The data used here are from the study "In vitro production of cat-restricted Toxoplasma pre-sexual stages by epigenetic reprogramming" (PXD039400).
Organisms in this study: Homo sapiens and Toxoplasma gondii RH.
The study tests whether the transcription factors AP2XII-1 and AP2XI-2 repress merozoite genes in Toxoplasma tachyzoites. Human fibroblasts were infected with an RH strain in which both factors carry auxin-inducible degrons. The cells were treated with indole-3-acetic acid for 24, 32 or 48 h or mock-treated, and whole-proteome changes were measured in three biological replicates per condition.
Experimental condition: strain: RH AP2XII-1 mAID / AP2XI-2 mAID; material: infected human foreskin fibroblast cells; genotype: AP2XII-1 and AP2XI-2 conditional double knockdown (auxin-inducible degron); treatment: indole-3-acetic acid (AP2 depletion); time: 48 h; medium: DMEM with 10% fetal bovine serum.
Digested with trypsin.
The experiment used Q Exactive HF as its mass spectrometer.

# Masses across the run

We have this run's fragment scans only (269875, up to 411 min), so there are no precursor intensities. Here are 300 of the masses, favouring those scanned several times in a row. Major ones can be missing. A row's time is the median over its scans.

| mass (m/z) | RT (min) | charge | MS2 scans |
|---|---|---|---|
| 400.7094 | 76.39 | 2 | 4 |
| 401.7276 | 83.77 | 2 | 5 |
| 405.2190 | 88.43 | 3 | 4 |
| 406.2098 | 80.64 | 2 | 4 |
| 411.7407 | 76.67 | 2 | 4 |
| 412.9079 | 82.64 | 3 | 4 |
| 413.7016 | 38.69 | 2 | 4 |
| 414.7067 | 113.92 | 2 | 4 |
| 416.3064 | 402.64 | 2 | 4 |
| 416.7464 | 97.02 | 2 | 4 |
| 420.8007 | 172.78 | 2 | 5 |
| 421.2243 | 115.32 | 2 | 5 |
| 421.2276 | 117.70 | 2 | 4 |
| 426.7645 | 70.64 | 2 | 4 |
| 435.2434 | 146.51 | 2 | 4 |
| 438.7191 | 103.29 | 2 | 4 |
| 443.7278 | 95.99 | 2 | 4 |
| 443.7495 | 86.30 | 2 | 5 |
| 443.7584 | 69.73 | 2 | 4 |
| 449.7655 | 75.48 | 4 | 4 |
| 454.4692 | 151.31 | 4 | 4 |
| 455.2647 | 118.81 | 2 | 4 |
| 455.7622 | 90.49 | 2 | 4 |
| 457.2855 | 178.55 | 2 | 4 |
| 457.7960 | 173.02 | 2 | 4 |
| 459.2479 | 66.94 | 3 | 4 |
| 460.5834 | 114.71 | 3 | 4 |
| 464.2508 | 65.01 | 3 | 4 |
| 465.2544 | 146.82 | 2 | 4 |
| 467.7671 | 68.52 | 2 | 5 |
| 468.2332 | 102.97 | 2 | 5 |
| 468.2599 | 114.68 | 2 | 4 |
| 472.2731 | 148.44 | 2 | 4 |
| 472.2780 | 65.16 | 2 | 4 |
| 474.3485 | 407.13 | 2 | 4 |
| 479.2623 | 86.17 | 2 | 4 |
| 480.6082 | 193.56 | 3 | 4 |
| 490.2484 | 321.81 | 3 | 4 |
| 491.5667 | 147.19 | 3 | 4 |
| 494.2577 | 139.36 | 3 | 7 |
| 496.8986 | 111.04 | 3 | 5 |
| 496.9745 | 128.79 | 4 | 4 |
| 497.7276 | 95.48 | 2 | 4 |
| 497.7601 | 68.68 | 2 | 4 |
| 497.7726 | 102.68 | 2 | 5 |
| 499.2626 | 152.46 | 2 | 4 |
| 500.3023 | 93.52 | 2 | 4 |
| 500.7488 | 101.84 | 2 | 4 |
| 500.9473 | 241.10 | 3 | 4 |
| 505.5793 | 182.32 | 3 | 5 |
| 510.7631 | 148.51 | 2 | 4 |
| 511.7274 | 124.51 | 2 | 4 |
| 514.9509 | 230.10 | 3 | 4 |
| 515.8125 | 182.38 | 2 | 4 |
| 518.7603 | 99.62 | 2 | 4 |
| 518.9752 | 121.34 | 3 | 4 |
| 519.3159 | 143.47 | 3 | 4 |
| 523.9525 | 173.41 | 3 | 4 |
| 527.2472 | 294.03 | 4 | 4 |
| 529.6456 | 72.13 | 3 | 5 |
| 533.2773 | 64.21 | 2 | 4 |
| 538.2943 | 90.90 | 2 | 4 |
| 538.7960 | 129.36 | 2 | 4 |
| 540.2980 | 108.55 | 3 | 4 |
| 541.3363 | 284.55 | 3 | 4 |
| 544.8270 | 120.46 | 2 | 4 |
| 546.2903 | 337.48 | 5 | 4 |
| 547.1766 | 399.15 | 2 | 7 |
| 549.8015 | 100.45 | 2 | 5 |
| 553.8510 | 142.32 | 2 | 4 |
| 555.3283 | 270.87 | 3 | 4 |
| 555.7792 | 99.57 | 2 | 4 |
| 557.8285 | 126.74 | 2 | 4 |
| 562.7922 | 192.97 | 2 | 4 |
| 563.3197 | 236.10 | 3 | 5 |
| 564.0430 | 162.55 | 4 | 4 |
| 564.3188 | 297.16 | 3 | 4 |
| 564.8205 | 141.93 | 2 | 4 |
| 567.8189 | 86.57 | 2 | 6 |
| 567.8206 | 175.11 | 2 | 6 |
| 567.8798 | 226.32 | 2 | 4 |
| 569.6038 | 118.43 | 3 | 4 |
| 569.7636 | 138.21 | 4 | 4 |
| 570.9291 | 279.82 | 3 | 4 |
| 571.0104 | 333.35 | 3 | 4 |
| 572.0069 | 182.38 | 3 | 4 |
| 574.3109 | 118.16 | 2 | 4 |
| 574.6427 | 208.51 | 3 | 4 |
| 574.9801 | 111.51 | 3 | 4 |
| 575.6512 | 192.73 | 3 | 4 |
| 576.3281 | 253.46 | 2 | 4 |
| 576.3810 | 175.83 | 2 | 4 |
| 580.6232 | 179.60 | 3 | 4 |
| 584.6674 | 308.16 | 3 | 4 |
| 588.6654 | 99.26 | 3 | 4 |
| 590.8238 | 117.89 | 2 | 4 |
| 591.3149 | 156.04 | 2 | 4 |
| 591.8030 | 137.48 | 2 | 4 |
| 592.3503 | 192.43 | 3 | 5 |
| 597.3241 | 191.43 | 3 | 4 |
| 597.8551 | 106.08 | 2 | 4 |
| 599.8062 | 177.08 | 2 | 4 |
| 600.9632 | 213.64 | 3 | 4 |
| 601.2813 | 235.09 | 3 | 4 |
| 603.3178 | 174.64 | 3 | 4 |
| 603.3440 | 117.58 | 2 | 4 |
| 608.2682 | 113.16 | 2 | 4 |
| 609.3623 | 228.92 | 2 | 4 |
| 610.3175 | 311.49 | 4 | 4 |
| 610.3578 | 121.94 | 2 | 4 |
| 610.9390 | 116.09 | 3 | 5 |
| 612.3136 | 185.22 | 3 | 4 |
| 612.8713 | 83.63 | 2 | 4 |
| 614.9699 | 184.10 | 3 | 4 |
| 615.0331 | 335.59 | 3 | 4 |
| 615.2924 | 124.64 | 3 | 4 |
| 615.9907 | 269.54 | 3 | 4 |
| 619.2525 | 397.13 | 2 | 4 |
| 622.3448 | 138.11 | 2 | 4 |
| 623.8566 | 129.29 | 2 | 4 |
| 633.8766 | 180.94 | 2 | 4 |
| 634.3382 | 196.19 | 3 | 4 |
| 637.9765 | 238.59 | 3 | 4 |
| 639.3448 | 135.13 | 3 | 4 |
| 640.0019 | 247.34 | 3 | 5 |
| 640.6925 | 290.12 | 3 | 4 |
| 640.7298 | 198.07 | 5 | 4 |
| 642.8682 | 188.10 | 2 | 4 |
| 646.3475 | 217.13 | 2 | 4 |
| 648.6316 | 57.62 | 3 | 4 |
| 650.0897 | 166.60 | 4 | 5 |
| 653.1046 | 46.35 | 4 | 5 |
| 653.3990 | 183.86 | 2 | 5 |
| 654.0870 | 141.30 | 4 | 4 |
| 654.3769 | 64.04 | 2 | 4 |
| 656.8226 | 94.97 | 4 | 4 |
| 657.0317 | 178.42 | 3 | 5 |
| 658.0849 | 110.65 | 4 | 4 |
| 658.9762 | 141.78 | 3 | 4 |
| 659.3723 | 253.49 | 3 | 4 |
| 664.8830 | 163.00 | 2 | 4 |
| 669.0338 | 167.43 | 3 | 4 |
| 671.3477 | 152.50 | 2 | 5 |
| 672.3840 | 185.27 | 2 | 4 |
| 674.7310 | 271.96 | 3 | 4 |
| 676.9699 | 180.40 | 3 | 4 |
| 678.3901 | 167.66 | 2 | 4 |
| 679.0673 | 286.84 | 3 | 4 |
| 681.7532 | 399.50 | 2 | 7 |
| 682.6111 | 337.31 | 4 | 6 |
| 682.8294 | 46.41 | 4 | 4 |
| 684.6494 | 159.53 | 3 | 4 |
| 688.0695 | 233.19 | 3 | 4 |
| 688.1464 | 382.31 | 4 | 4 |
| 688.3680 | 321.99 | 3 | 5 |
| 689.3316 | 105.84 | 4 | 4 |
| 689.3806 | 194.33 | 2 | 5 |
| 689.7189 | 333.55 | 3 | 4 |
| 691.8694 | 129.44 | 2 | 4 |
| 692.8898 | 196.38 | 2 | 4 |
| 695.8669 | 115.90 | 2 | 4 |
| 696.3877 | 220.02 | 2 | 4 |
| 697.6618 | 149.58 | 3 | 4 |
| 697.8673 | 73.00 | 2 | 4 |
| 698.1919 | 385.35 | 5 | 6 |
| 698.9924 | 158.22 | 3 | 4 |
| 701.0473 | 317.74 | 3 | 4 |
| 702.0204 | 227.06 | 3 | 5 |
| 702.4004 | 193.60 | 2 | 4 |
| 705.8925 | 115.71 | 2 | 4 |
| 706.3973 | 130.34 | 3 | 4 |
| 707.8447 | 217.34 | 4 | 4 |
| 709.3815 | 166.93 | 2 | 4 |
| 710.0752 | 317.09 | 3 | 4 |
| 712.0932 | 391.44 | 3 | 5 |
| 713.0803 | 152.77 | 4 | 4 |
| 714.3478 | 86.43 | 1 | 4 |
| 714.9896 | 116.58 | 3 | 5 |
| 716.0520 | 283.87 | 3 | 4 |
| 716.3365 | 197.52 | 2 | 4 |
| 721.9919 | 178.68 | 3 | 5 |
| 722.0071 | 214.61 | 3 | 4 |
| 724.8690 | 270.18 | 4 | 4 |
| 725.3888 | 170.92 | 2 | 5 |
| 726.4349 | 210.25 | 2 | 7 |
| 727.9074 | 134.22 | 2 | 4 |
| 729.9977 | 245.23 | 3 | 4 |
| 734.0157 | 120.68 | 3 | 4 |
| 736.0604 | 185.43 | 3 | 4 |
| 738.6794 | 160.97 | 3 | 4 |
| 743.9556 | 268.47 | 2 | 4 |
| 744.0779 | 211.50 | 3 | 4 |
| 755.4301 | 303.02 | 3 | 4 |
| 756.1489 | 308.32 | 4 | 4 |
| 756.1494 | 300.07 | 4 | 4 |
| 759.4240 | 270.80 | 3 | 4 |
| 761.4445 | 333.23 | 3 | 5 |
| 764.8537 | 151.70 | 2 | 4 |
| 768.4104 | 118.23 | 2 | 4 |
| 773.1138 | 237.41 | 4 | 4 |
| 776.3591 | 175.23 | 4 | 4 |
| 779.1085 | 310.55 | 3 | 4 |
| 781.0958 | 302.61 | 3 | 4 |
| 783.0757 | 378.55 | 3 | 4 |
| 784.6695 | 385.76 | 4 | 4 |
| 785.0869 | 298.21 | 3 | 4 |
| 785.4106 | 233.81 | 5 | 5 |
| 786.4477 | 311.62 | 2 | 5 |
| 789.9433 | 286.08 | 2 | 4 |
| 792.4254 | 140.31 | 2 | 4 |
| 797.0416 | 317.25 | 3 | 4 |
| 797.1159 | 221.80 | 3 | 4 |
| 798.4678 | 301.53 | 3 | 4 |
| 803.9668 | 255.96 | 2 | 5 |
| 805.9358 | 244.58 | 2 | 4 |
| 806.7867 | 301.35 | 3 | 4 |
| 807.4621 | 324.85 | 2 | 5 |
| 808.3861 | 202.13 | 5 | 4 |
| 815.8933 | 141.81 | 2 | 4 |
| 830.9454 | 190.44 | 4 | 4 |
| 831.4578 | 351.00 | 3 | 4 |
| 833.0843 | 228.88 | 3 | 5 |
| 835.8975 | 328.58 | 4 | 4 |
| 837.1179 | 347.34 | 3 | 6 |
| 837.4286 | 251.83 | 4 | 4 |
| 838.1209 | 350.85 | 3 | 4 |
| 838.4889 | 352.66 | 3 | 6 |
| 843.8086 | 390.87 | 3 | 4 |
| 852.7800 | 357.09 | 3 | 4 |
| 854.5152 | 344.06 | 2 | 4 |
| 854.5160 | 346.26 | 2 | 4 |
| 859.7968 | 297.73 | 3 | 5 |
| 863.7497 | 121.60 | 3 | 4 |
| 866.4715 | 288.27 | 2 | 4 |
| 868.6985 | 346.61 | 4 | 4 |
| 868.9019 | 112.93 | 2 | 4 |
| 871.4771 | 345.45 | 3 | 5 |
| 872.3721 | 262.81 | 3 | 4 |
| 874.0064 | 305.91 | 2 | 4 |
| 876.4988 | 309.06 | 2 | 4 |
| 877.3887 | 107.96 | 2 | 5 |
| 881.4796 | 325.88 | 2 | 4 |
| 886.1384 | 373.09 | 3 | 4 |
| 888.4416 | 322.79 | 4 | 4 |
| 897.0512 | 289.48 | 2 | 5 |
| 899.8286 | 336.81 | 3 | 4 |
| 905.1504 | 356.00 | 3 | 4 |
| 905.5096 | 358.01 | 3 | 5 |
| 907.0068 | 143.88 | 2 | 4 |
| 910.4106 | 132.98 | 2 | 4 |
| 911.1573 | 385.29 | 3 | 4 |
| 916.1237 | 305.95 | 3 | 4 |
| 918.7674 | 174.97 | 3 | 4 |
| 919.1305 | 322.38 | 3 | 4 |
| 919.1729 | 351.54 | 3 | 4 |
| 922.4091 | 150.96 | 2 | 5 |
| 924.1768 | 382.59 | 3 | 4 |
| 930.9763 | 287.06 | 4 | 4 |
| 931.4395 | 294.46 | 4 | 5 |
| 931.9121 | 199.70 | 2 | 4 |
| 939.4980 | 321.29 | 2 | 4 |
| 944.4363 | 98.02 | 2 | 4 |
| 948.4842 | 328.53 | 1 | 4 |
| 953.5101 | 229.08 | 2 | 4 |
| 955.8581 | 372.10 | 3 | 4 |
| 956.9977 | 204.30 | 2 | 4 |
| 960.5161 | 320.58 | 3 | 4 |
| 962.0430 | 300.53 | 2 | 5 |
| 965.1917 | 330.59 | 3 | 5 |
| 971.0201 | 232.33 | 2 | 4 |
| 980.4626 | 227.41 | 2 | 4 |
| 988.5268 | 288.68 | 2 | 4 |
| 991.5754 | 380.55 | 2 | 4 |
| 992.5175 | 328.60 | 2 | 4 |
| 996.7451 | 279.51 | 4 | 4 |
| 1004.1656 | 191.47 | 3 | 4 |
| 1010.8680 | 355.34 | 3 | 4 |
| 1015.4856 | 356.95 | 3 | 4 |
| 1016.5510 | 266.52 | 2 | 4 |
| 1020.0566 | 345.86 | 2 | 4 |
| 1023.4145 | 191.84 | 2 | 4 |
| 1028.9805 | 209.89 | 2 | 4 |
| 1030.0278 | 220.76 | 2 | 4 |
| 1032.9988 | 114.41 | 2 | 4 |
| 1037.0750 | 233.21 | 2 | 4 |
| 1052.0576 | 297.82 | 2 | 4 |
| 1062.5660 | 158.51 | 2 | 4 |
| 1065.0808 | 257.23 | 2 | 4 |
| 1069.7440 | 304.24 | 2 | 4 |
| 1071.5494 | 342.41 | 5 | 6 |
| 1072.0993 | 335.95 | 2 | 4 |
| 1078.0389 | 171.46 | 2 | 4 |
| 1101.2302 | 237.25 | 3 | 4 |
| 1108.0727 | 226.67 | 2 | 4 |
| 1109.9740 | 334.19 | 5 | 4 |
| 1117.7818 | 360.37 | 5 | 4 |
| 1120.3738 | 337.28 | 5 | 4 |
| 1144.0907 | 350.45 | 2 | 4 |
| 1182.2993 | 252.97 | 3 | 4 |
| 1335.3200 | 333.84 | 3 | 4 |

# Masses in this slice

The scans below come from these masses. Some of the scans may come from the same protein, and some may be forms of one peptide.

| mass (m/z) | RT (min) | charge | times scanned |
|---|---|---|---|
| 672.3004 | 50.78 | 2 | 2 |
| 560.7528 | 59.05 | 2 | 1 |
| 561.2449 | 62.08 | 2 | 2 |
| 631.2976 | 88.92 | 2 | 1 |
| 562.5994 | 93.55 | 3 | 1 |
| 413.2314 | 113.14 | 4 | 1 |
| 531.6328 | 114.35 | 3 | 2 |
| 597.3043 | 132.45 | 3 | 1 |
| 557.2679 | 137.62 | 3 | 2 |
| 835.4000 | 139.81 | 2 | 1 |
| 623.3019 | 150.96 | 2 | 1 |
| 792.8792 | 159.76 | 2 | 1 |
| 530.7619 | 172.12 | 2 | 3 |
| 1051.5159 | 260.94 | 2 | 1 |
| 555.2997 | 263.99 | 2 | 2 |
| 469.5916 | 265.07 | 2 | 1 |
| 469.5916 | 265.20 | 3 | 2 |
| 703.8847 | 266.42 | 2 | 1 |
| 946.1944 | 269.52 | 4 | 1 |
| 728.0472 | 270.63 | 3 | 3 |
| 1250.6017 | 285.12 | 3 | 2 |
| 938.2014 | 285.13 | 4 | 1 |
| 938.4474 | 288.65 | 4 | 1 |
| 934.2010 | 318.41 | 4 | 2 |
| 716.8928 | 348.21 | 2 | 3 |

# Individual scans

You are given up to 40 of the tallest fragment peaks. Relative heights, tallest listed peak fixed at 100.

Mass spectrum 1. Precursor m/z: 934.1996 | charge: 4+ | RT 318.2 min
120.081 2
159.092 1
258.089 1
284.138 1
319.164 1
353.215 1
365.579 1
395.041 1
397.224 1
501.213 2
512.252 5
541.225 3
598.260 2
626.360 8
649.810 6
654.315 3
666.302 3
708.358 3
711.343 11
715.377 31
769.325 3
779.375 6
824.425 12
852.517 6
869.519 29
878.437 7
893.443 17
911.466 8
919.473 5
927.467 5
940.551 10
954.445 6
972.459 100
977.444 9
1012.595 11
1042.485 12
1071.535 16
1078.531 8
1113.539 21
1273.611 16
Marked peaks:
* 319.164 = y3
* 715.377 = y6
* 972.459 = y8
* 1071.535 = y9
* 1273.611 = y11
* 598.260 = b5
* 711.343 = b6
* 824.425 = b7
* 911.466 = b8
* 1042.485 = b9
* 1113.539 = b10
* 649.810 = b12++
* 954.445 = y8-H2O
* 893.443 = b8-H2O
* 258.089 = int PC[Carbamidomethyl]
* 284.138 = int PW
* 397.224 = int PWL
* 512.252 = int PWLD
* 541.225 = int PC[Carbamidomethyl]PW
* 120.081 = imm(F)
* 159.092 = imm(W)
Rank 1: HSEPFLLSMANAGPNTNGSQFFITTVPC[Carbamidomethyl]PWLDGK
Estimated probability: 90%
Not ruled out: none

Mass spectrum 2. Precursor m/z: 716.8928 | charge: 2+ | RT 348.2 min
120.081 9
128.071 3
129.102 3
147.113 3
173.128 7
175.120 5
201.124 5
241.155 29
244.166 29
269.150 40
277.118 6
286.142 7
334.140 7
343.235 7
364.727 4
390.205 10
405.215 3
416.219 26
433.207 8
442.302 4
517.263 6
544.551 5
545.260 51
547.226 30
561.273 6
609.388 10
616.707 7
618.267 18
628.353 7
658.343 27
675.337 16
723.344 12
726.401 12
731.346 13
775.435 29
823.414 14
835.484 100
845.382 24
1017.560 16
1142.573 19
Marked peaks:
* 147.113 = y1
* 244.166 = y2
* 343.235 = y3
* 442.302 = y4
* 775.435 = y7
* 1017.560 = y9
* 269.150 = b2
* 416.219 = b3
* 545.260 = b4
* 658.343 = b5
* 129.102 = y1-H2O
* 241.155 = a2
* 517.263 = a4
* 277.118 = int EF
* 286.142 = int ADV
* 334.140 = int FAD
* 390.205 = int FEL
* 433.207 = int FADV
* 120.081 = imm(F)
Rank 1: [Delta:H(2)C(2)]-IEFELFADVVPK
Estimated probability: 90%
Not ruled out: none

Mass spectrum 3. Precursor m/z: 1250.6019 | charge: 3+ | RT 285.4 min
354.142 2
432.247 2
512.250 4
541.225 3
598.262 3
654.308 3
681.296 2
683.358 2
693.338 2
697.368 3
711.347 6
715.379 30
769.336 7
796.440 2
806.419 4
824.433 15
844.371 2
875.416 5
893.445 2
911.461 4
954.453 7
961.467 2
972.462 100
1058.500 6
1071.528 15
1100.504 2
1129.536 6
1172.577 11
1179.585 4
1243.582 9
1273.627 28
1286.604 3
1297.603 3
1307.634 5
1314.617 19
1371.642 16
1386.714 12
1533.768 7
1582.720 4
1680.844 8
Against scan 1, this peptide measures about 16.01 Da heavier. The peaks in common include scan 1's b5, b6, b7, b8, y6, y8, y9 and y11. Moved by the same mass: scan 1's b9 to 1058.500, b10 to 1129.536.
Marked peaks:
* 432.247 = y4
* 715.379 = y6
* 875.416 = y7
* 972.462 = y8
* 1071.528 = y9
* 1172.577 = y10
* 1273.627 = y11
* 1386.714 = y12
* 1533.768 = y13
* 1680.844 = y14
* 354.142 = b3
* 598.262 = b5
* 711.347 = b6
* 824.433 = b7
* 911.461 = b8
* 1058.500 = b9
* 1129.536 = b10
* 1243.582 = b11
* 1314.617 = b12
* 1371.642 = b13
* 1582.720 = b15
* 697.368 = y6-H2O
* 954.453 = y8-H2O
* 693.338 = b6-H2O
* 806.419 = b7-H2O
* 893.445 = b8-H2O
* 1179.585 = b11-CH4SO
* 1297.603 = b12-NH3
* 1307.634 = b13-CH4SO
* 1100.504 = b21-NH3++
* 796.440 = a7
* 512.250 = int PWLD
* 541.225 = int PC[Carbamidomethyl]PW
* 654.308 = int PC[Carbamidomethyl]PWL
* 769.336 = int PC[Carbamidomethyl]PWLD
Rank 1: HSEPFLLSM[Oxidation]ANAGPNTNGSQFFITTVPC[Carbamidomethyl]PWLDGK
Estimated probability: 99%
Not ruled out: none

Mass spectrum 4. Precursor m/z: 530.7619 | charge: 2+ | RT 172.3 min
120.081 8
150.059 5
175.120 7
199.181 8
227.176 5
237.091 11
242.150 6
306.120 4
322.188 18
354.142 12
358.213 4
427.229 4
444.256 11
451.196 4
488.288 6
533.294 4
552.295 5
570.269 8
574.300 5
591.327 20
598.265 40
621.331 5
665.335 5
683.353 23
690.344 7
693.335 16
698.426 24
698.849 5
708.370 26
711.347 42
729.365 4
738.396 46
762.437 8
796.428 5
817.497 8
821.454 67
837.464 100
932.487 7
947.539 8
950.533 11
Compared with scan 3, the neutral mass is about 2689.27 Da lighter. Shared peaks include that scan's b3, b5 and b6.
Marked peaks:
* 150.059 = y1
* 237.091 = y2
* 354.142 = b3
* 451.196 = b4
* 598.265 = b5
* 711.347 = b6
* 693.335 = b6-H2O
* 570.269 = a5
* 683.353 = a6
* 358.213 = int PFL
* 120.081 = imm(F)
Rank 1: HSEPFLLSM
Estimated probability: 99%
Not ruled out: none

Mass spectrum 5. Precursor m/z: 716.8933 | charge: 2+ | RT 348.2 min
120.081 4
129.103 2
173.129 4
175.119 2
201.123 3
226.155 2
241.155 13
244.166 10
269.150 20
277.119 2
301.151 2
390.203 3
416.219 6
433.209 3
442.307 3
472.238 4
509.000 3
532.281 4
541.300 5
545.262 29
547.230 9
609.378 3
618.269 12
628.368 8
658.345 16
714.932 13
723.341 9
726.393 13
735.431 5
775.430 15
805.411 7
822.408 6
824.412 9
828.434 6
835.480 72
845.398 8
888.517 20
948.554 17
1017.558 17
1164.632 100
The same precursor as scan 2 and at about the same time. Shared peaks include that scan's b2, b3, b4, b5, y2, y4, y7 and y9.
Marked peaks:
* 244.166 = y2
* 442.307 = y4
* 628.368 = y6
* 775.430 = y7
* 888.517 = y8
* 1017.558 = y9
* 1164.632 = y10
* 269.150 = b2
* 416.219 = b3
* 545.262 = b4
* 658.345 = b5
* 805.411 = b6
* 129.103 = y1-H2O
* 226.155 = y2-H2O
* 241.155 = a2
* 277.119 = int EF
* 390.203 = int FEL
* 433.209 = int FADV
* 120.081 = imm(F)
Rank 1: [Delta:H(2)C(2)]-IEFELFADVVPK
Estimated probability: 85%
Not ruled out: something else (15%)

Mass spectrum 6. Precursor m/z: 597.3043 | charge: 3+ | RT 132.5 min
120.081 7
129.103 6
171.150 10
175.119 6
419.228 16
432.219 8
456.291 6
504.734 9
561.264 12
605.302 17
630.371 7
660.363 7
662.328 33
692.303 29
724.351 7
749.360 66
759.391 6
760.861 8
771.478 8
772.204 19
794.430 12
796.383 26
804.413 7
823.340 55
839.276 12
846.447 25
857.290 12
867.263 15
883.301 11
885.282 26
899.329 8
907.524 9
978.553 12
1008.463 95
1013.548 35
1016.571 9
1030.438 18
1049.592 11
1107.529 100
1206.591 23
Marked peaks:
* 175.119 = y1
* 432.219 = y4
* 561.264 = y5
* 692.303 = y6
* 823.340 = y7
* 1008.463 = y8
* 504.734 = y8++
* 1107.529 = y9
* 1206.591 = y10
* 760.861 = y13++
* 796.383 = y14++
* 171.150 = a2
Rank 1: VVAGQEVVK[Carbamidomethyl]MMEAEGR
Estimated probability: 90%
Not ruled out: none

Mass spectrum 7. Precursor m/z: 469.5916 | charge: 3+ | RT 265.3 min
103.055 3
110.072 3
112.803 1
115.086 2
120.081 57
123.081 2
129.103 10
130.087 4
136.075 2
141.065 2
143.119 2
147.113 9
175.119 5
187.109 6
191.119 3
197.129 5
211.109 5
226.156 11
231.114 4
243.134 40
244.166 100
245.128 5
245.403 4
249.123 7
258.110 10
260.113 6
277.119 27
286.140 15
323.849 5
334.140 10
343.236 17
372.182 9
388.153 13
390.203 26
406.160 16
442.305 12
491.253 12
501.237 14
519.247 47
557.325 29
Compared with scan 2, this peptide measures about 26.02 Da lighter. The peaks in common include that scan's y1, y2, y3 and y4. Moved by the same mass: that scan's b2 to 243.134, b3 to 390.203, b4 to 519.247.
Marked peaks:
* 147.113 = y1
* 244.166 = y2
* 343.236 = y3
* 442.305 = y4
* 557.325 = y5
* 243.134 = b2
* 390.203 = b3
* 519.247 = b4
* 129.103 = y1-H2O
* 130.087 = y1-NH3
* 226.156 = y2-H2O
* 501.237 = b4-H2O
* 491.253 = a4
* 197.129 = int VP
* 249.123 = int EF-CO
* 277.119 = int EF
* 286.140 = int ADV
* 334.140 = int FAD
* 388.153 = int EFE-H2O
* 406.160 = int EFE
* 120.081 = imm(F)
Rank 1: IEFELFADVVPK
Estimated probability: 99%
Not ruled out: none

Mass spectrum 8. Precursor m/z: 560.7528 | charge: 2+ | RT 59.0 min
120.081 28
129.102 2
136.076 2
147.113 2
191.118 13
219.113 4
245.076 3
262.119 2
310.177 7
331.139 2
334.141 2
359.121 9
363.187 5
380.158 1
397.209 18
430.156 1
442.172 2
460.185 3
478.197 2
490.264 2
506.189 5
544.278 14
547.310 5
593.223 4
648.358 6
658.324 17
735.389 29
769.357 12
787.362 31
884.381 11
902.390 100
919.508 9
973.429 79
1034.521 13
Marked peaks:
* 147.113 = y1
* 310.177 = y2
* 397.209 = y3
* 544.278 = y4
* 658.324 = y5
* 787.362 = y6
* 902.390 = y7
* 973.429 = y8
* 219.113 = b2
* 334.141 = b3
* 129.102 = y1-H2O
* 769.357 = y6-H2O
* 884.381 = y7-H2O
* 191.118 = a2
* 245.076 = int DE
* 262.119 = int NF
* 359.121 = int DEN
* 430.156 = int ADEN
* 478.197 = int ENFS
* 506.189 = int DENF
* 120.081 = imm(F)
* 136.076 = imm(Y)
Rank 1: FADENFSYK
Estimated probability: 99%
Not ruled out: none
Probably co-isolated: EAALSTALSEK [z=2] - y3 363.187, y5 547.310, y6 648.358, y7 735.389, y9 919.508

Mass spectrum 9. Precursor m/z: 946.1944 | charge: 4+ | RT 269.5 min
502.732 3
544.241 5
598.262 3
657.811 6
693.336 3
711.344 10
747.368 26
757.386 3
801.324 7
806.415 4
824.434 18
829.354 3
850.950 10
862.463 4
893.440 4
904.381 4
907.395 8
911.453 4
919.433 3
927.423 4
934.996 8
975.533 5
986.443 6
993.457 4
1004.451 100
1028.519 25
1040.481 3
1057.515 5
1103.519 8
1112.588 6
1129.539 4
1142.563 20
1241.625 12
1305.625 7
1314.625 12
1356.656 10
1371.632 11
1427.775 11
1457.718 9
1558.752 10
Marked peaks:
* 747.368 = y6
* 907.395 = y7
* 1004.451 = y8
* 502.732 = y8++
* 1103.519 = y9
* 1305.625 = y11
* 598.262 = b5
* 711.344 = b6
* 824.434 = b7
* 911.453 = b8
* 1129.539 = b10
* 1314.625 = b12
* 657.811 = b12++
* 1371.632 = b13
* 986.443 = y8-H2O
* 693.336 = b6-H2O
* 806.415 = b7-H2O
* 893.440 = b8-H2O
* 1040.481 = b9-H2O
* 544.241 = int PW[Dioxidation]LD
* 801.324 = int PC[Carbamidomethyl]PW[Dioxidation]LD
Rank 1: HSEPFLLSM[Oxidation]ANAGPNTNGSQFFITTVPC[Carbamidomethyl]PW[Dioxidation]LDGK
Estimated probability: 35%
Not ruled out: something else (65%)

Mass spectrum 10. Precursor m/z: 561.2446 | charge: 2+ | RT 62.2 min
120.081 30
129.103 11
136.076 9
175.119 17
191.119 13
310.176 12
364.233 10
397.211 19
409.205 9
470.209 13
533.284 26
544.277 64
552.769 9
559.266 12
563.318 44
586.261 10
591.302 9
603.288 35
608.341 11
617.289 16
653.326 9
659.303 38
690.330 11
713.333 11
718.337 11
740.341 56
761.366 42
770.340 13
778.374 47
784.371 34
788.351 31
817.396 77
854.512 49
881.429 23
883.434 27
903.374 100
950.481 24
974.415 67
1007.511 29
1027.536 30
Relative to scan 8, the neutral mass is about 0.98 Da heavier. Shared peaks include scan 8's y2, y3 and y4. Moved by the same mass: scan 8's y5 to 659.303, y6 to 788.351, y7 to 903.374, y8 to 974.415.
Marked peaks:
* 310.176 = y2
* 397.211 = y3
* 544.277 = y4
* 659.303 = y5
* 788.351 = y6
* 903.374 = y7
* 974.415 = y8
* 129.103 = y1-H2O
* 770.340 = y6-H2O
* 191.119 = a2
* 120.081 = imm(F)
* 136.076 = imm(Y)
Rank 1: FADEN[Deamidated]FSYK
Estimated probability: 99%
Not ruled out: none

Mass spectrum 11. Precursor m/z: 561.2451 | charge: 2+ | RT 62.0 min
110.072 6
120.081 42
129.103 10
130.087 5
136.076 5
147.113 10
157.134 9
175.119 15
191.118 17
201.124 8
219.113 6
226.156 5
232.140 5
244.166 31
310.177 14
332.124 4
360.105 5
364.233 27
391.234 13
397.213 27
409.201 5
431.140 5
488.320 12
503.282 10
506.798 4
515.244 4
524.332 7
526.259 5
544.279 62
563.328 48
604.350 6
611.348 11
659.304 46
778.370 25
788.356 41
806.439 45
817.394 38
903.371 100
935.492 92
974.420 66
Same precursor as scan 10 and at about the same time. Recurring here: scan 10's y2, y3, y4, y5, y6, y7 and y8.
Marked peaks:
* 147.113 = y1
* 310.177 = y2
* 397.213 = y3
* 544.279 = y4
* 659.304 = y5
* 788.356 = y6
* 903.371 = y7
* 974.420 = y8
* 219.113 = b2
* 129.103 = y1-H2O
* 130.087 = y1-NH3
* 526.259 = y4-H2O
* 191.118 = a2
* 360.105 = int DEN[Deamidated]
* 431.140 = int ADEN[Deamidated]
* 120.081 = imm(F)
* 136.076 = imm(Y)
Rank 1: FADEN[Deamidated]FSYK
Estimated probability: 99%
Not ruled out: none

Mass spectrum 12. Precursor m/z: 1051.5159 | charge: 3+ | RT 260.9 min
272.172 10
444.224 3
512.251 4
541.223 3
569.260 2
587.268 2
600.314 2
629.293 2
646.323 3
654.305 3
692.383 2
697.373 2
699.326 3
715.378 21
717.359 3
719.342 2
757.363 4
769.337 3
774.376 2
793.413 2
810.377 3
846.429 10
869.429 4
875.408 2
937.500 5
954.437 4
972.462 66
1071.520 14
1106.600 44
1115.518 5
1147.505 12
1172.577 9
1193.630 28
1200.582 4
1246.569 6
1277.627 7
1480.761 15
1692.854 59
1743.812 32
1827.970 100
Against scan 3, this peptide measures about 597.26 Da lighter. The peaks in common include that scan's y6, y7, y8, y9 and y10. Moved by the same mass: scan 3's b11 to 646.323 (b6 here), b12 to 717.359 (b7 here), b13 to 774.376 (b8 here).
Marked peaks:
* 715.378 = y6
* 875.408 = y7
* 972.462 = y8
* 1071.520 = y9
* 1172.577 = y10
* 646.323 = b6
* 717.359 = b7
* 774.376 = b8
* 600.314 = y5-H2O
* 697.373 = y6-H2O
* 629.293 = b6-NH3
* 512.251 = int PWLD
* 541.223 = int PC[Carbamidomethyl]PW
* 654.305 = int PC[Carbamidomethyl]PWL
* 769.337 = int PC[Carbamidomethyl]PWLD
Rank 1: LLSM[Oxidation]ANAGPNTNGSQFFITTVPC[Carbamidomethyl]PWLDGK
Estimated probability: 90%
Not ruled out: none

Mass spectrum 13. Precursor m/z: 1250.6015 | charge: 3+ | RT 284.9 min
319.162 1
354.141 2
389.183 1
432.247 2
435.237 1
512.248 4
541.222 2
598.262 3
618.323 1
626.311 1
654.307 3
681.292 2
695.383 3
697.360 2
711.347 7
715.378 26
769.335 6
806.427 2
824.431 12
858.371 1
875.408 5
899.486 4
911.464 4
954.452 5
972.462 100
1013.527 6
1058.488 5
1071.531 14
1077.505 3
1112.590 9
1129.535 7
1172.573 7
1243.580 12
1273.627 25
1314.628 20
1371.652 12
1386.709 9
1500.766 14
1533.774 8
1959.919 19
The same precursor as scan 3. Shared peaks include scan 3's y6, y7, y8, y9, y10, y11, y12 and y13.
Marked peaks:
* 319.162 = y3
* 432.247 = y4
* 618.323 = y5
* 715.378 = y6
* 875.408 = y7
* 972.462 = y8
* 1071.531 = y9
* 1172.573 = y10
* 1273.627 = y11
* 1386.709 = y12
* 1533.774 = y13
* 354.141 = b3
* 598.262 = b5
* 711.347 = b6
* 824.431 = b7
* 911.464 = b8
* 1129.535 = b10
* 1243.580 = b11
* 1314.628 = b12
* 954.452 = y8-H2O
* 806.427 = b7-H2O
* 512.248 = int PWLD
* 541.222 = int PC[Carbamidomethyl]PW
* 654.307 = int PC[Carbamidomethyl]PWL
* 769.335 = int PC[Carbamidomethyl]PWLD
Rank 1: HSEPFLLSM[Oxidation]ANAGPNTNGSQFFITTVPC[Carbamidomethyl]PWLDGK
Estimated probability: 99%
Not ruled out: none

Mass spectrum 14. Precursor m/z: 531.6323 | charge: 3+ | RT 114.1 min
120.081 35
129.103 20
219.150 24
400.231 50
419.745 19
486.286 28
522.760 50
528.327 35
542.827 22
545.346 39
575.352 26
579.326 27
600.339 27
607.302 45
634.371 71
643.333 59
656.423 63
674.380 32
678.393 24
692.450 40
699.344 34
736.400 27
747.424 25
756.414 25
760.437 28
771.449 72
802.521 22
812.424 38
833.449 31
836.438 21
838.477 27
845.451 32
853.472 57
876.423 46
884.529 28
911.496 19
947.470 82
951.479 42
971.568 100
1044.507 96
Marked peaks:
* 400.231 = y4
* 528.327 = y5
* 656.423 = y6
* 771.449 = y7
* 884.529 = y8
* 971.568 = y9
* 486.286 = y9++
* 542.827 = y10++
* 600.339 = y11++
* 219.150 = a2
* 120.081 = imm(F)
Rank 1: VFFDISIDKKPAGR
Estimated probability: 99%
Not ruled out: none

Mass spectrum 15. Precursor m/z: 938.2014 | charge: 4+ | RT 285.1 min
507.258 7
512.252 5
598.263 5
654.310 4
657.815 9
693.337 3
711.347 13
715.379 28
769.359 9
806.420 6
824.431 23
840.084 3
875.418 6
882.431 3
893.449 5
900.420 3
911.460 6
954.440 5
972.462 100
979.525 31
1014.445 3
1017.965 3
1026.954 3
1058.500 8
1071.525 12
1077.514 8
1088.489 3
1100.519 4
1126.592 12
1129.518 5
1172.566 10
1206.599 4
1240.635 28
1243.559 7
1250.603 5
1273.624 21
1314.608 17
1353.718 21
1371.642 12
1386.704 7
The same neutral mass as scan 13, in a different charge state and at about the same time. The peaks in common include that scan's b12, y6, y7, y8, y9, y10, y11 and y12.
Marked peaks:
* 715.379 = y6
* 875.418 = y7
* 972.462 = y8
* 1071.525 = y9
* 1172.566 = y10
* 1273.624 = y11
* 1386.704 = y12
* 598.263 = b5
* 711.347 = b6
* 824.431 = b7
* 911.460 = b8
* 1058.500 = b9
* 1129.518 = b10
* 1243.559 = b11
* 1314.608 = b12
* 657.815 = b12++
* 1371.642 = b13
* 954.440 = y8-H2O
* 693.337 = b6-H2O
* 806.420 = b7-H2O
* 893.449 = b8-H2O
* 1026.954 = b20-NH3++
* 1250.603 = p+++
* 512.252 = int PWLD
* 654.310 = int PC[Carbamidomethyl]PWL
Rank 1: HSEPFLLSM[Oxidation]ANAGPNTNGSQFFITTVPC[Carbamidomethyl]PWLDGK
Estimated probability: 90%
Not ruled out: none

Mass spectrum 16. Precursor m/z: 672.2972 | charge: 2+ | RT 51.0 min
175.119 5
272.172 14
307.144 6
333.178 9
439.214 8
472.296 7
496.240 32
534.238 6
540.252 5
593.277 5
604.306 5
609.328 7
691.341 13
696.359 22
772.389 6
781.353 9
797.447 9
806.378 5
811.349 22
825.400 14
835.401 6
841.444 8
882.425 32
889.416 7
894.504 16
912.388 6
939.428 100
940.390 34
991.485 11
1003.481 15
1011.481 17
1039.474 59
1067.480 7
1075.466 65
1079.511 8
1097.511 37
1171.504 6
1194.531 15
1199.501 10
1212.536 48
Marked peaks:
* 333.178 = y3
* 496.240 = y4
* 609.328 = y5
* 696.359 = y6
* 825.400 = y7
* 882.425 = y8
* 1097.511 = y11
* 1212.536 = y12
* 1079.511 = y11-H2O
* 540.252 = y11-H2O++
* 1194.531 = y12-H2O
Rank 1: MN[Deamidated]GTGGESIYGEK
Estimated probability: 98%
Not ruled out: none

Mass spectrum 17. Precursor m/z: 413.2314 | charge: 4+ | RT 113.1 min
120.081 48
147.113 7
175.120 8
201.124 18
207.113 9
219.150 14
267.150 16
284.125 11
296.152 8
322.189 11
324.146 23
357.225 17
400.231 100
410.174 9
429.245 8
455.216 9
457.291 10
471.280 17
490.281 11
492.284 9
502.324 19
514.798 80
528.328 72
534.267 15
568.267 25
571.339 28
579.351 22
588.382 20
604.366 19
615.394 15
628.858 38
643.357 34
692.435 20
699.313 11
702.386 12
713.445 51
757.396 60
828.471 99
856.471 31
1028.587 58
Against scan 14, this peptide measures about 57.02 Da heavier. Recurring here: that scan's y4 and y5. Moved by the same mass, divided by the ion's charge: scan 14's y6 to 713.445, y7 to 828.471, y9 to 1028.587, y9++ to 514.798, y10++ to 571.339.
Marked peaks:
* 175.120 = y1
* 400.231 = y4
* 528.328 = y5
* 713.445 = y6
* 357.225 = y6++
* 828.471 = y7
* 471.280 = y8++
* 1028.587 = y9
* 514.798 = y9++
* 571.339 = y10++
* 628.858 = y11++
* 702.386 = y12++
* 219.150 = a2
* 201.124 = int IS
* 410.174 = int FFD
* 429.245 = int DK[Carbamidomethyl]K
* 120.081 = imm(F)
Rank 1: VFFDISIDK[Carbamidomethyl]KPAGR
Estimated probability: 85%
Not ruled out: something else (15%)

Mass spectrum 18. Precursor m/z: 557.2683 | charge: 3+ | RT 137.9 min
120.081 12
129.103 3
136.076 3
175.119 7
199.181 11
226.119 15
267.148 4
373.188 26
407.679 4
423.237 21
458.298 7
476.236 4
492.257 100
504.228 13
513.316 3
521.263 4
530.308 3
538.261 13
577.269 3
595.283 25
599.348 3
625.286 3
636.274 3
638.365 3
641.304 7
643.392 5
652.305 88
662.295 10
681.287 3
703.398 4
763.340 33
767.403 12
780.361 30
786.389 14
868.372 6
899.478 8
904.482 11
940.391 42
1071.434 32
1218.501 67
Marked peaks:
* 175.119 = y1
* 423.237 = y3
* 538.261 = y4
* 595.283 = y5
* 652.305 = y6
* 780.361 = y7
* 940.391 = y8
* 1071.434 = y9
* 1218.501 = y10
* 599.348 = b5
* 577.269 = y5-H2O
* 763.340 = y7-NH3
* 199.181 = a2
* 226.119 = int PQ
* 373.188 = int PQF
* 504.228 = int PQFM
* 120.081 = imm(F)
Rank 1: IIPQFMC[Carbamidomethyl]QGGDFTR
Estimated probability: 99%
Not ruled out: none

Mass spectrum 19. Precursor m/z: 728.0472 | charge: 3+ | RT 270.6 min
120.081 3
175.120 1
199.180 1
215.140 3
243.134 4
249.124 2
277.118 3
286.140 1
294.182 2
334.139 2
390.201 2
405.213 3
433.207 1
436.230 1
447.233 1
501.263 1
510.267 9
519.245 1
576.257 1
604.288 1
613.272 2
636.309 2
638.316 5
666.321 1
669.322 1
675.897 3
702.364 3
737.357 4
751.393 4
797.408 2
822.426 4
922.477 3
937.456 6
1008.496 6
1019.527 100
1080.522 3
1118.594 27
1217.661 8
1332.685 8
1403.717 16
Against scan 7, the neutral mass is about 775.37 Da heavier. The peaks in common include scan 7's b2, b3 and b4. Moved by the same mass: that scan's y1 to 922.477 (y7 here), y2 to 1019.527 (y8 here), y3 to 1118.594 (y9 here), y4 to 1217.661 (y10 here), y5 to 1332.685 (y11 here).
Marked peaks:
* 175.120 = y1
* 436.230 = y3
* 636.309 = y5
* 737.357 = y6
* 922.477 = y7
* 1019.527 = y8
* 510.267 = y8++
* 1118.594 = y9
* 1217.661 = y10
* 1332.685 = y11
* 1403.717 = y12
* 702.364 = y12++
* 243.134 = b2
* 390.201 = b3
* 519.245 = b4
* 501.263 = y8-H2O++
* 215.140 = a2
* 249.124 = int EF-CO
* 277.118 = int EF
* 286.140 = int ADV
* 334.139 = int FAD
* 433.207 = int FADV
* 120.081 = imm(F)
Rank 1: IEFELFADVVPK[Carbamidomethyl]TAENFR
Estimated probability: 75%
Not ruled out: something else (25%)

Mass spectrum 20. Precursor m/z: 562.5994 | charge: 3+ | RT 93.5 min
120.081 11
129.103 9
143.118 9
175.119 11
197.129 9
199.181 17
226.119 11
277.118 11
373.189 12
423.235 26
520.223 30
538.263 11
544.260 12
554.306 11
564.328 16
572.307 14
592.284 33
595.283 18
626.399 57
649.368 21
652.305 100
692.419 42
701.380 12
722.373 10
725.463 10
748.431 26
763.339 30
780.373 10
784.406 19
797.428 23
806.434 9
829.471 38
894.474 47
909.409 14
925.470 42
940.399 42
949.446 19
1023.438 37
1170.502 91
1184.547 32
Compared with scan 18, the neutral mass is about 15.99 Da heavier. The peaks in common include that scan's y1, y3, y4, y5, y6, y7 and y8.
Marked peaks:
* 175.119 = y1
* 423.235 = y3
* 538.263 = y4
* 595.283 = y5
* 652.305 = y6
* 780.373 = y7
* 940.399 = y8
* 763.339 = y7-NH3
* 1023.438 = y9-CH4SO
* 1170.502 = y10-CH4SO
* 199.181 = a2
* 373.189 = int PQF
* 520.223 = int PQFM[Oxidation]
* 120.081 = imm(F)
Rank 1: IIPQFM[Oxidation]C[Carbamidomethyl]QGGDFTR
Estimated probability: 99%
Not ruled out: none

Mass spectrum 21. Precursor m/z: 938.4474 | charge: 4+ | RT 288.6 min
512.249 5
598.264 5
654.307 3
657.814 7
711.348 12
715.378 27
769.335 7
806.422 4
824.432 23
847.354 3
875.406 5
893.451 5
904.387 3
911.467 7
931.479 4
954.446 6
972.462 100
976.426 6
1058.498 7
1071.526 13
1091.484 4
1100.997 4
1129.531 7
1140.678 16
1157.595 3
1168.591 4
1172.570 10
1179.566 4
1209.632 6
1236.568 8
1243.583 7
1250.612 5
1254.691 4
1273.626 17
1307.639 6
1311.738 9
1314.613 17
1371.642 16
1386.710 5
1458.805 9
Against scan 3, the neutral mass is about 0.98 Da heavier. The peaks in common include that scan's b13, y6, y7, y8, y9, y10, y11 and y12.
Marked peaks:
* 715.378 = y6
* 875.406 = y7
* 972.462 = y8
* 1071.526 = y9
* 1172.570 = y10
* 1273.626 = y11
* 1386.710 = y12
* 598.264 = b5
* 711.348 = b6
* 824.432 = b7
* 911.467 = b8
* 1058.498 = b9
* 1129.531 = b10
* 1243.583 = b11
* 1314.613 = b12
* 657.814 = b12++
* 1371.642 = b13
* 954.446 = y8-H2O
* 806.422 = b7-H2O
* 893.451 = b8-H2O
* 1250.612 = b12-CH4SO
* 1307.639 = b13-CH4SO
* 1100.997 = b21-NH3++
* 512.249 = int PWLD
* 654.307 = int PC[Carbamidomethyl]PWL
* 769.335 = int PC[Carbamidomethyl]PWLD
Rank 1: HSEPFLLSM[Oxidation]ANAGPNTN[Deamidated]GSQFFITTVPC[Carbamidomethyl]PWLDGK
Estimated probability: 70%
Not ruled out: HSEPFLLSM[Oxidation]ANAGPN[Deamidated]TNGSQFFITTVPC[Carbamidomethyl]PWLDGK (10%); HSEPFLLSM[Oxidation]ANAGPNTNGSQFFITTVPC[Carbamidomethyl]PWLDGK with an M+1 precursor (5%); something else (15%)

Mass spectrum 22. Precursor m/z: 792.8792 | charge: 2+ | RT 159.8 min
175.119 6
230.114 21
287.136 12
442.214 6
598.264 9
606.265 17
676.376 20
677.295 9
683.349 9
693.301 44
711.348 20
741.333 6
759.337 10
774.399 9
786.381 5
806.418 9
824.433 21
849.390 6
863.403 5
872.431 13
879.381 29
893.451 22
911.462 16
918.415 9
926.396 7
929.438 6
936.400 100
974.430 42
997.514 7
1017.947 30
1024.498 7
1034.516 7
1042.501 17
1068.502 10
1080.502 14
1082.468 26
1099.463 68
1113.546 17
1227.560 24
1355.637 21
Relative to scan 1, this peptide measures about 2149.03 Da lighter. Shared peaks include scan 1's b5, b6, b7, b8, b9 and b10.
Marked peaks:
* 230.114 = y2
* 287.136 = y3
* 598.264 = b5
* 711.348 = b6
* 824.433 = b7
* 911.462 = b8
* 1042.501 = b9
* 1113.546 = b10
* 1355.637 = b13
* 806.418 = b7-H2O
* 893.451 = b8-H2O
* 1024.498 = b9-H2O
* 683.349 = a6
Rank 1: HSEPFLLSMANAGPN
Estimated probability: 99%
Not ruled out: none

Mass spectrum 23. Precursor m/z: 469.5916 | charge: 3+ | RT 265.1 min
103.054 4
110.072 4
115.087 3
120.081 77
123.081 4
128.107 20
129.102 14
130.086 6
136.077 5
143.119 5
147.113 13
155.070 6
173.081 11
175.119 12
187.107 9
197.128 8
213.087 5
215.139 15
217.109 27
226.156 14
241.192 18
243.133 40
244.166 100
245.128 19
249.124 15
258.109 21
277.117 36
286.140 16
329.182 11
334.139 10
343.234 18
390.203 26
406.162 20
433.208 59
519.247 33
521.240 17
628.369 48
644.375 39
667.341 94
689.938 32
The same precursor as scan 7 and at about the same time. The peaks in common include scan 7's b2, b3, b4, y1, y2 and y3.
Marked peaks:
* 147.113 = y1
* 244.166 = y2
* 343.234 = y3
* 628.369 = y6
* 243.133 = b2
* 390.203 = b3
* 519.247 = b4
* 129.102 = y1-H2O
* 130.086 = y1-NH3
* 226.156 = y2-H2O
* 215.139 = a2
* 197.128 = int VP
* 249.124 = int EF-CO
* 277.117 = int EF
* 286.140 = int ADV
* 334.139 = int FAD
* 406.162 = int EFE
* 433.208 = int FADV
* 120.081 = imm(F)
Rank 1: IEFELFADVVPK
Estimated probability: 99%
Not ruled out: none

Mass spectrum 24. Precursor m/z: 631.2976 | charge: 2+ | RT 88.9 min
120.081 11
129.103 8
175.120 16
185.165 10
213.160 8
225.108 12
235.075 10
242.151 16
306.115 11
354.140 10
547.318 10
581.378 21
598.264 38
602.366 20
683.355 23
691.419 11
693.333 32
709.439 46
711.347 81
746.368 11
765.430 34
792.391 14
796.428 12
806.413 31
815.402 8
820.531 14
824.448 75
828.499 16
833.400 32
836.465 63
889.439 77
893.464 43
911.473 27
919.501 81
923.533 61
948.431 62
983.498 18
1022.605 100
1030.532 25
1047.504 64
Relative to scan 15, this peptide measures about 2488.20 Da lighter. The peaks in common include scan 15's b5, b6 and b8.
Marked peaks:
* 354.140 = b3
* 598.264 = b5
* 711.347 = b6
* 911.473 = b8
* 693.333 = b6-H2O
* 806.413 = b7-H2O
* 893.464 = b8-H2O
* 683.355 = a6
* 120.081 = imm(F)
Rank 1: HSEPFLLSM[Oxidation]AN
Estimated probability: 55%
Not ruled out: something else (45%)

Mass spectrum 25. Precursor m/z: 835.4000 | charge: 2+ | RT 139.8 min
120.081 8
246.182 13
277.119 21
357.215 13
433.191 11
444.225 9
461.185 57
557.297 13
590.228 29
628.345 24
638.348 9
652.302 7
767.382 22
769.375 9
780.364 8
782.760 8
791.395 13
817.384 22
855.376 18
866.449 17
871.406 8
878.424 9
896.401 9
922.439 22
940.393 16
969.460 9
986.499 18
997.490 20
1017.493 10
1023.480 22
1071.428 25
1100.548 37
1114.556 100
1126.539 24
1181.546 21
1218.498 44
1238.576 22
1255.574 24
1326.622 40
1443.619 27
The same neutral mass as scan 18, at another charge, but 2 min later. Shared peaks include scan 18's y6, y7, y8, y9 and y10.
Marked peaks:
* 652.302 = y6
* 780.364 = y7
* 940.393 = y8
* 1071.428 = y9
* 1218.498 = y10
* 1443.619 = y12
* 120.081 = imm(F)
Rank 1: IIPQFMC[Carbamidomethyl]QGGDFTR
Estimated probability: 90%
Not ruled out: none

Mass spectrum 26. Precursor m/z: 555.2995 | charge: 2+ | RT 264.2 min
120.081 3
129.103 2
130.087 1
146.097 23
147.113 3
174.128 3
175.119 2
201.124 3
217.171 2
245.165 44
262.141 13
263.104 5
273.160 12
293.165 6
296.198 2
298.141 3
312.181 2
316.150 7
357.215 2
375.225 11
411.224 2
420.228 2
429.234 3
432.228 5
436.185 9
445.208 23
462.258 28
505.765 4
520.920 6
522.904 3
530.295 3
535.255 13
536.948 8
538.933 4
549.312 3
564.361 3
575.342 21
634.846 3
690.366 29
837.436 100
Marked peaks:
* 147.113 = y1
* 262.141 = y2
* 375.225 = y3
* 462.258 = y4
* 575.342 = y5
* 690.366 = y6
* 837.436 = y7
* 273.160 = b2
* 420.228 = b3
* 535.255 = b4
* 129.103 = y1-H2O
* 130.087 = y1-NH3
* 357.215 = y3-H2O
* 245.165 = a2
* 201.124 = int IS
* 263.104 = int FD
* 298.141 = int DIS-H2O
* 316.150 = int DIS
* 429.234 = int DISI
* 120.081 = imm(F)
Rank 1: [Delta:H(2)C(2)]-VFFDISIDK
Estimated probability: 80%
Not ruled out: something else (20%)

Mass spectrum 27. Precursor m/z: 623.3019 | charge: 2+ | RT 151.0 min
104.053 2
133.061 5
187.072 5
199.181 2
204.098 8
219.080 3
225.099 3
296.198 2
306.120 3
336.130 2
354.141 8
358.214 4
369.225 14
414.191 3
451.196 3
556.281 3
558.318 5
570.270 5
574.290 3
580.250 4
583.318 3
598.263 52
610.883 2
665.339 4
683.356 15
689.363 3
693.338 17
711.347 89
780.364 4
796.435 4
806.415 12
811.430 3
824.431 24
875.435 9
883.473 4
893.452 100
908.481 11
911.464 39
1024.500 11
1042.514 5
Compared with scan 4, this peptide measures about 185.08 Da heavier. Shared peaks include scan 4's b3, b4, b5 and b6.
Marked peaks:
* 133.061 = y1
* 204.098 = y2
* 225.099 = b2
* 354.141 = b3
* 451.196 = b4
* 598.263 = b5
* 711.347 = b6
* 824.431 = b7
* 911.464 = b8
* 1042.514 = b9
* 187.072 = y2-NH3
* 875.435 = y8-NH3
* 336.130 = b3-H2O
* 580.250 = b5-H2O
* 693.338 = b6-H2O
* 806.415 = b7-H2O
* 893.452 = b8-H2O
* 1024.500 = b9-H2O
* 570.270 = a5
* 683.356 = a6
* 796.435 = a7
* 883.473 = a8
* 219.080 = int SM
* 358.214 = int PFL
* 104.053 = imm(M)
Rank 1: HSEPFLLSMAN
Estimated probability: 99%
Not ruled out: none

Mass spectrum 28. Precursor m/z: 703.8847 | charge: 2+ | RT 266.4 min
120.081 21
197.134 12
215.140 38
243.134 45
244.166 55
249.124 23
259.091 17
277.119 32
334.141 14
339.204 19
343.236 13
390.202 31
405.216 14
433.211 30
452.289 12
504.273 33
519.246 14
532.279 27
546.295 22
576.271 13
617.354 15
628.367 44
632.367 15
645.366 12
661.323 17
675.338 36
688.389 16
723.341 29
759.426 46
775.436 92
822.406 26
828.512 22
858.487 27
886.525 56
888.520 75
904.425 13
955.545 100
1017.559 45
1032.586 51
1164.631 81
Same neutral mass as scan 7, at another charge. Recurring here: that scan's b2, b3, b4, y2 and y3.
Marked peaks:
* 244.166 = y2
* 343.236 = y3
* 628.367 = y6
* 775.436 = y7
* 888.520 = y8
* 1017.559 = y9
* 1164.631 = y10
* 243.134 = b2
* 390.202 = b3
* 519.246 = b4
* 215.140 = a2
* 249.124 = int EF-CO
* 277.119 = int EF
* 334.141 = int FAD
* 433.211 = int FADV
* 120.081 = imm(F)
Rank 1: IEFELFADVVPK
Estimated probability: 99%
Not ruled out: none

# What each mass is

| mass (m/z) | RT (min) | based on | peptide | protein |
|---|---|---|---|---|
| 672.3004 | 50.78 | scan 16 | MN[Deamidated]GTGGESIYGEK | peptidylprolyl isomerase (B9Q019) |
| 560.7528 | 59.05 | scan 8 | FADENFSYK | peptidylprolyl isomerase (B9Q019) |
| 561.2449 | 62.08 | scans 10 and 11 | FADEN[Deamidated]FSYK | peptidylprolyl isomerase (B9Q019) |
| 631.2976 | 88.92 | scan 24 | HSEPFLLSM[Oxidation]AN (uncertain) | peptidylprolyl isomerase (B9Q019), if the peptide is right |
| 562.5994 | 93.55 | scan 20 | IIPQFM[Oxidation]C[Carbamidomethyl]QGGDFTR | peptidylprolyl isomerase (B9Q019) |
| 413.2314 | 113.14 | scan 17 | VFFDISIDK[Carbamidomethyl]KPAGR | peptidylprolyl isomerase (B9Q019) |
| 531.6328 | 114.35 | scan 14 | VFFDISIDKKPAGR | peptidylprolyl isomerase (B9Q019) |
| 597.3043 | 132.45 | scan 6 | VVAGQEVVK[Carbamidomethyl]MMEAEGR | peptidylprolyl isomerase (B9Q019) |
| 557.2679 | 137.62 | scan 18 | IIPQFMC[Carbamidomethyl]QGGDFTR | peptidylprolyl isomerase (B9Q019) |
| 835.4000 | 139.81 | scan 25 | IIPQFMC[Carbamidomethyl]QGGDFTR | peptidylprolyl isomerase (B9Q019) |
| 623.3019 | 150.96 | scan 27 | HSEPFLLSMAN | peptidylprolyl isomerase (B9Q019) |
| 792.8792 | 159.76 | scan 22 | HSEPFLLSMANAGPN | peptidylprolyl isomerase (B9Q019) |
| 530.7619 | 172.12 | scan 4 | HSEPFLLSM | peptidylprolyl isomerase (B9Q019) |
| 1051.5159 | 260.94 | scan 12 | LLSM[Oxidation]ANAGPNTNGSQFFITTVPC[Carbamidomethyl]PWLDGK | peptidylprolyl isomerase (B9Q019) |
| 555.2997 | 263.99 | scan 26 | [Delta:H(2)C(2)]-VFFDISIDK (uncertain) | peptidylprolyl isomerase (B9Q019), if the peptide is right |
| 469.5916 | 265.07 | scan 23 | IEFELFADVVPK | peptidylprolyl isomerase (B9Q019) |
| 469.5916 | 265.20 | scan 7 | IEFELFADVVPK | peptidylprolyl isomerase (B9Q019) |
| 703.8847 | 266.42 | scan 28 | IEFELFADVVPK | peptidylprolyl isomerase (B9Q019) |
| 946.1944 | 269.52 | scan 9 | HSEPFLLSM[Oxidation]ANAGPNTNGSQFFITTVPC[Carbamidomethyl]PW[Dioxidation]LDGK (only a guess) | peptidylprolyl isomerase (B9Q019), if the peptide is right |
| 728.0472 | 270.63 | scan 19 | IEFELFADVVPK[Carbamidomethyl]TAENFR (uncertain) | peptidylprolyl isomerase (B9Q019), if the peptide is right |
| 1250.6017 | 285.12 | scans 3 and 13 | HSEPFLLSM[Oxidation]ANAGPNTNGSQFFITTVPC[Carbamidomethyl]PWLDGK | peptidylprolyl isomerase (B9Q019) |
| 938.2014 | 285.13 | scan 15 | HSEPFLLSM[Oxidation]ANAGPNTNGSQFFITTVPC[Carbamidomethyl]PWLDGK | peptidylprolyl isomerase (B9Q019) |
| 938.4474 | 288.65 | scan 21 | HSEPFLLSM[Oxidation]ANAGPNTN[Deamidated]GSQFFITTVPC[Carbamidomethyl]PWLDGK (uncertain) | peptidylprolyl isomerase (B9Q019) |
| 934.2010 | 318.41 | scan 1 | HSEPFLLSMANAGPNTNGSQFFITTVPC[Carbamidomethyl]PWLDGK | peptidylprolyl isomerase (B9Q019) |
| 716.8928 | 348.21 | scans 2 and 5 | [Delta:H(2)C(2)]-IEFELFADVVPK | peptidylprolyl isomerase (B9Q019) |

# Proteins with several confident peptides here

- Scans 1, 2, 3, 4, 5, 6, 7, 8, 10, 11, 12, 13, 14, 15, 16, 17, 18, 20, 21, 22, 23, 25, 27 and 28: 11 peptides of peptidylprolyl isomerase (BN1205_043590, B9Q019, Toxoplasma gondii). These scans cover residues 182-207, 239-308 and 315-330 of its 348 residues. Scans 9, 19, 24 and 26 may belong here too.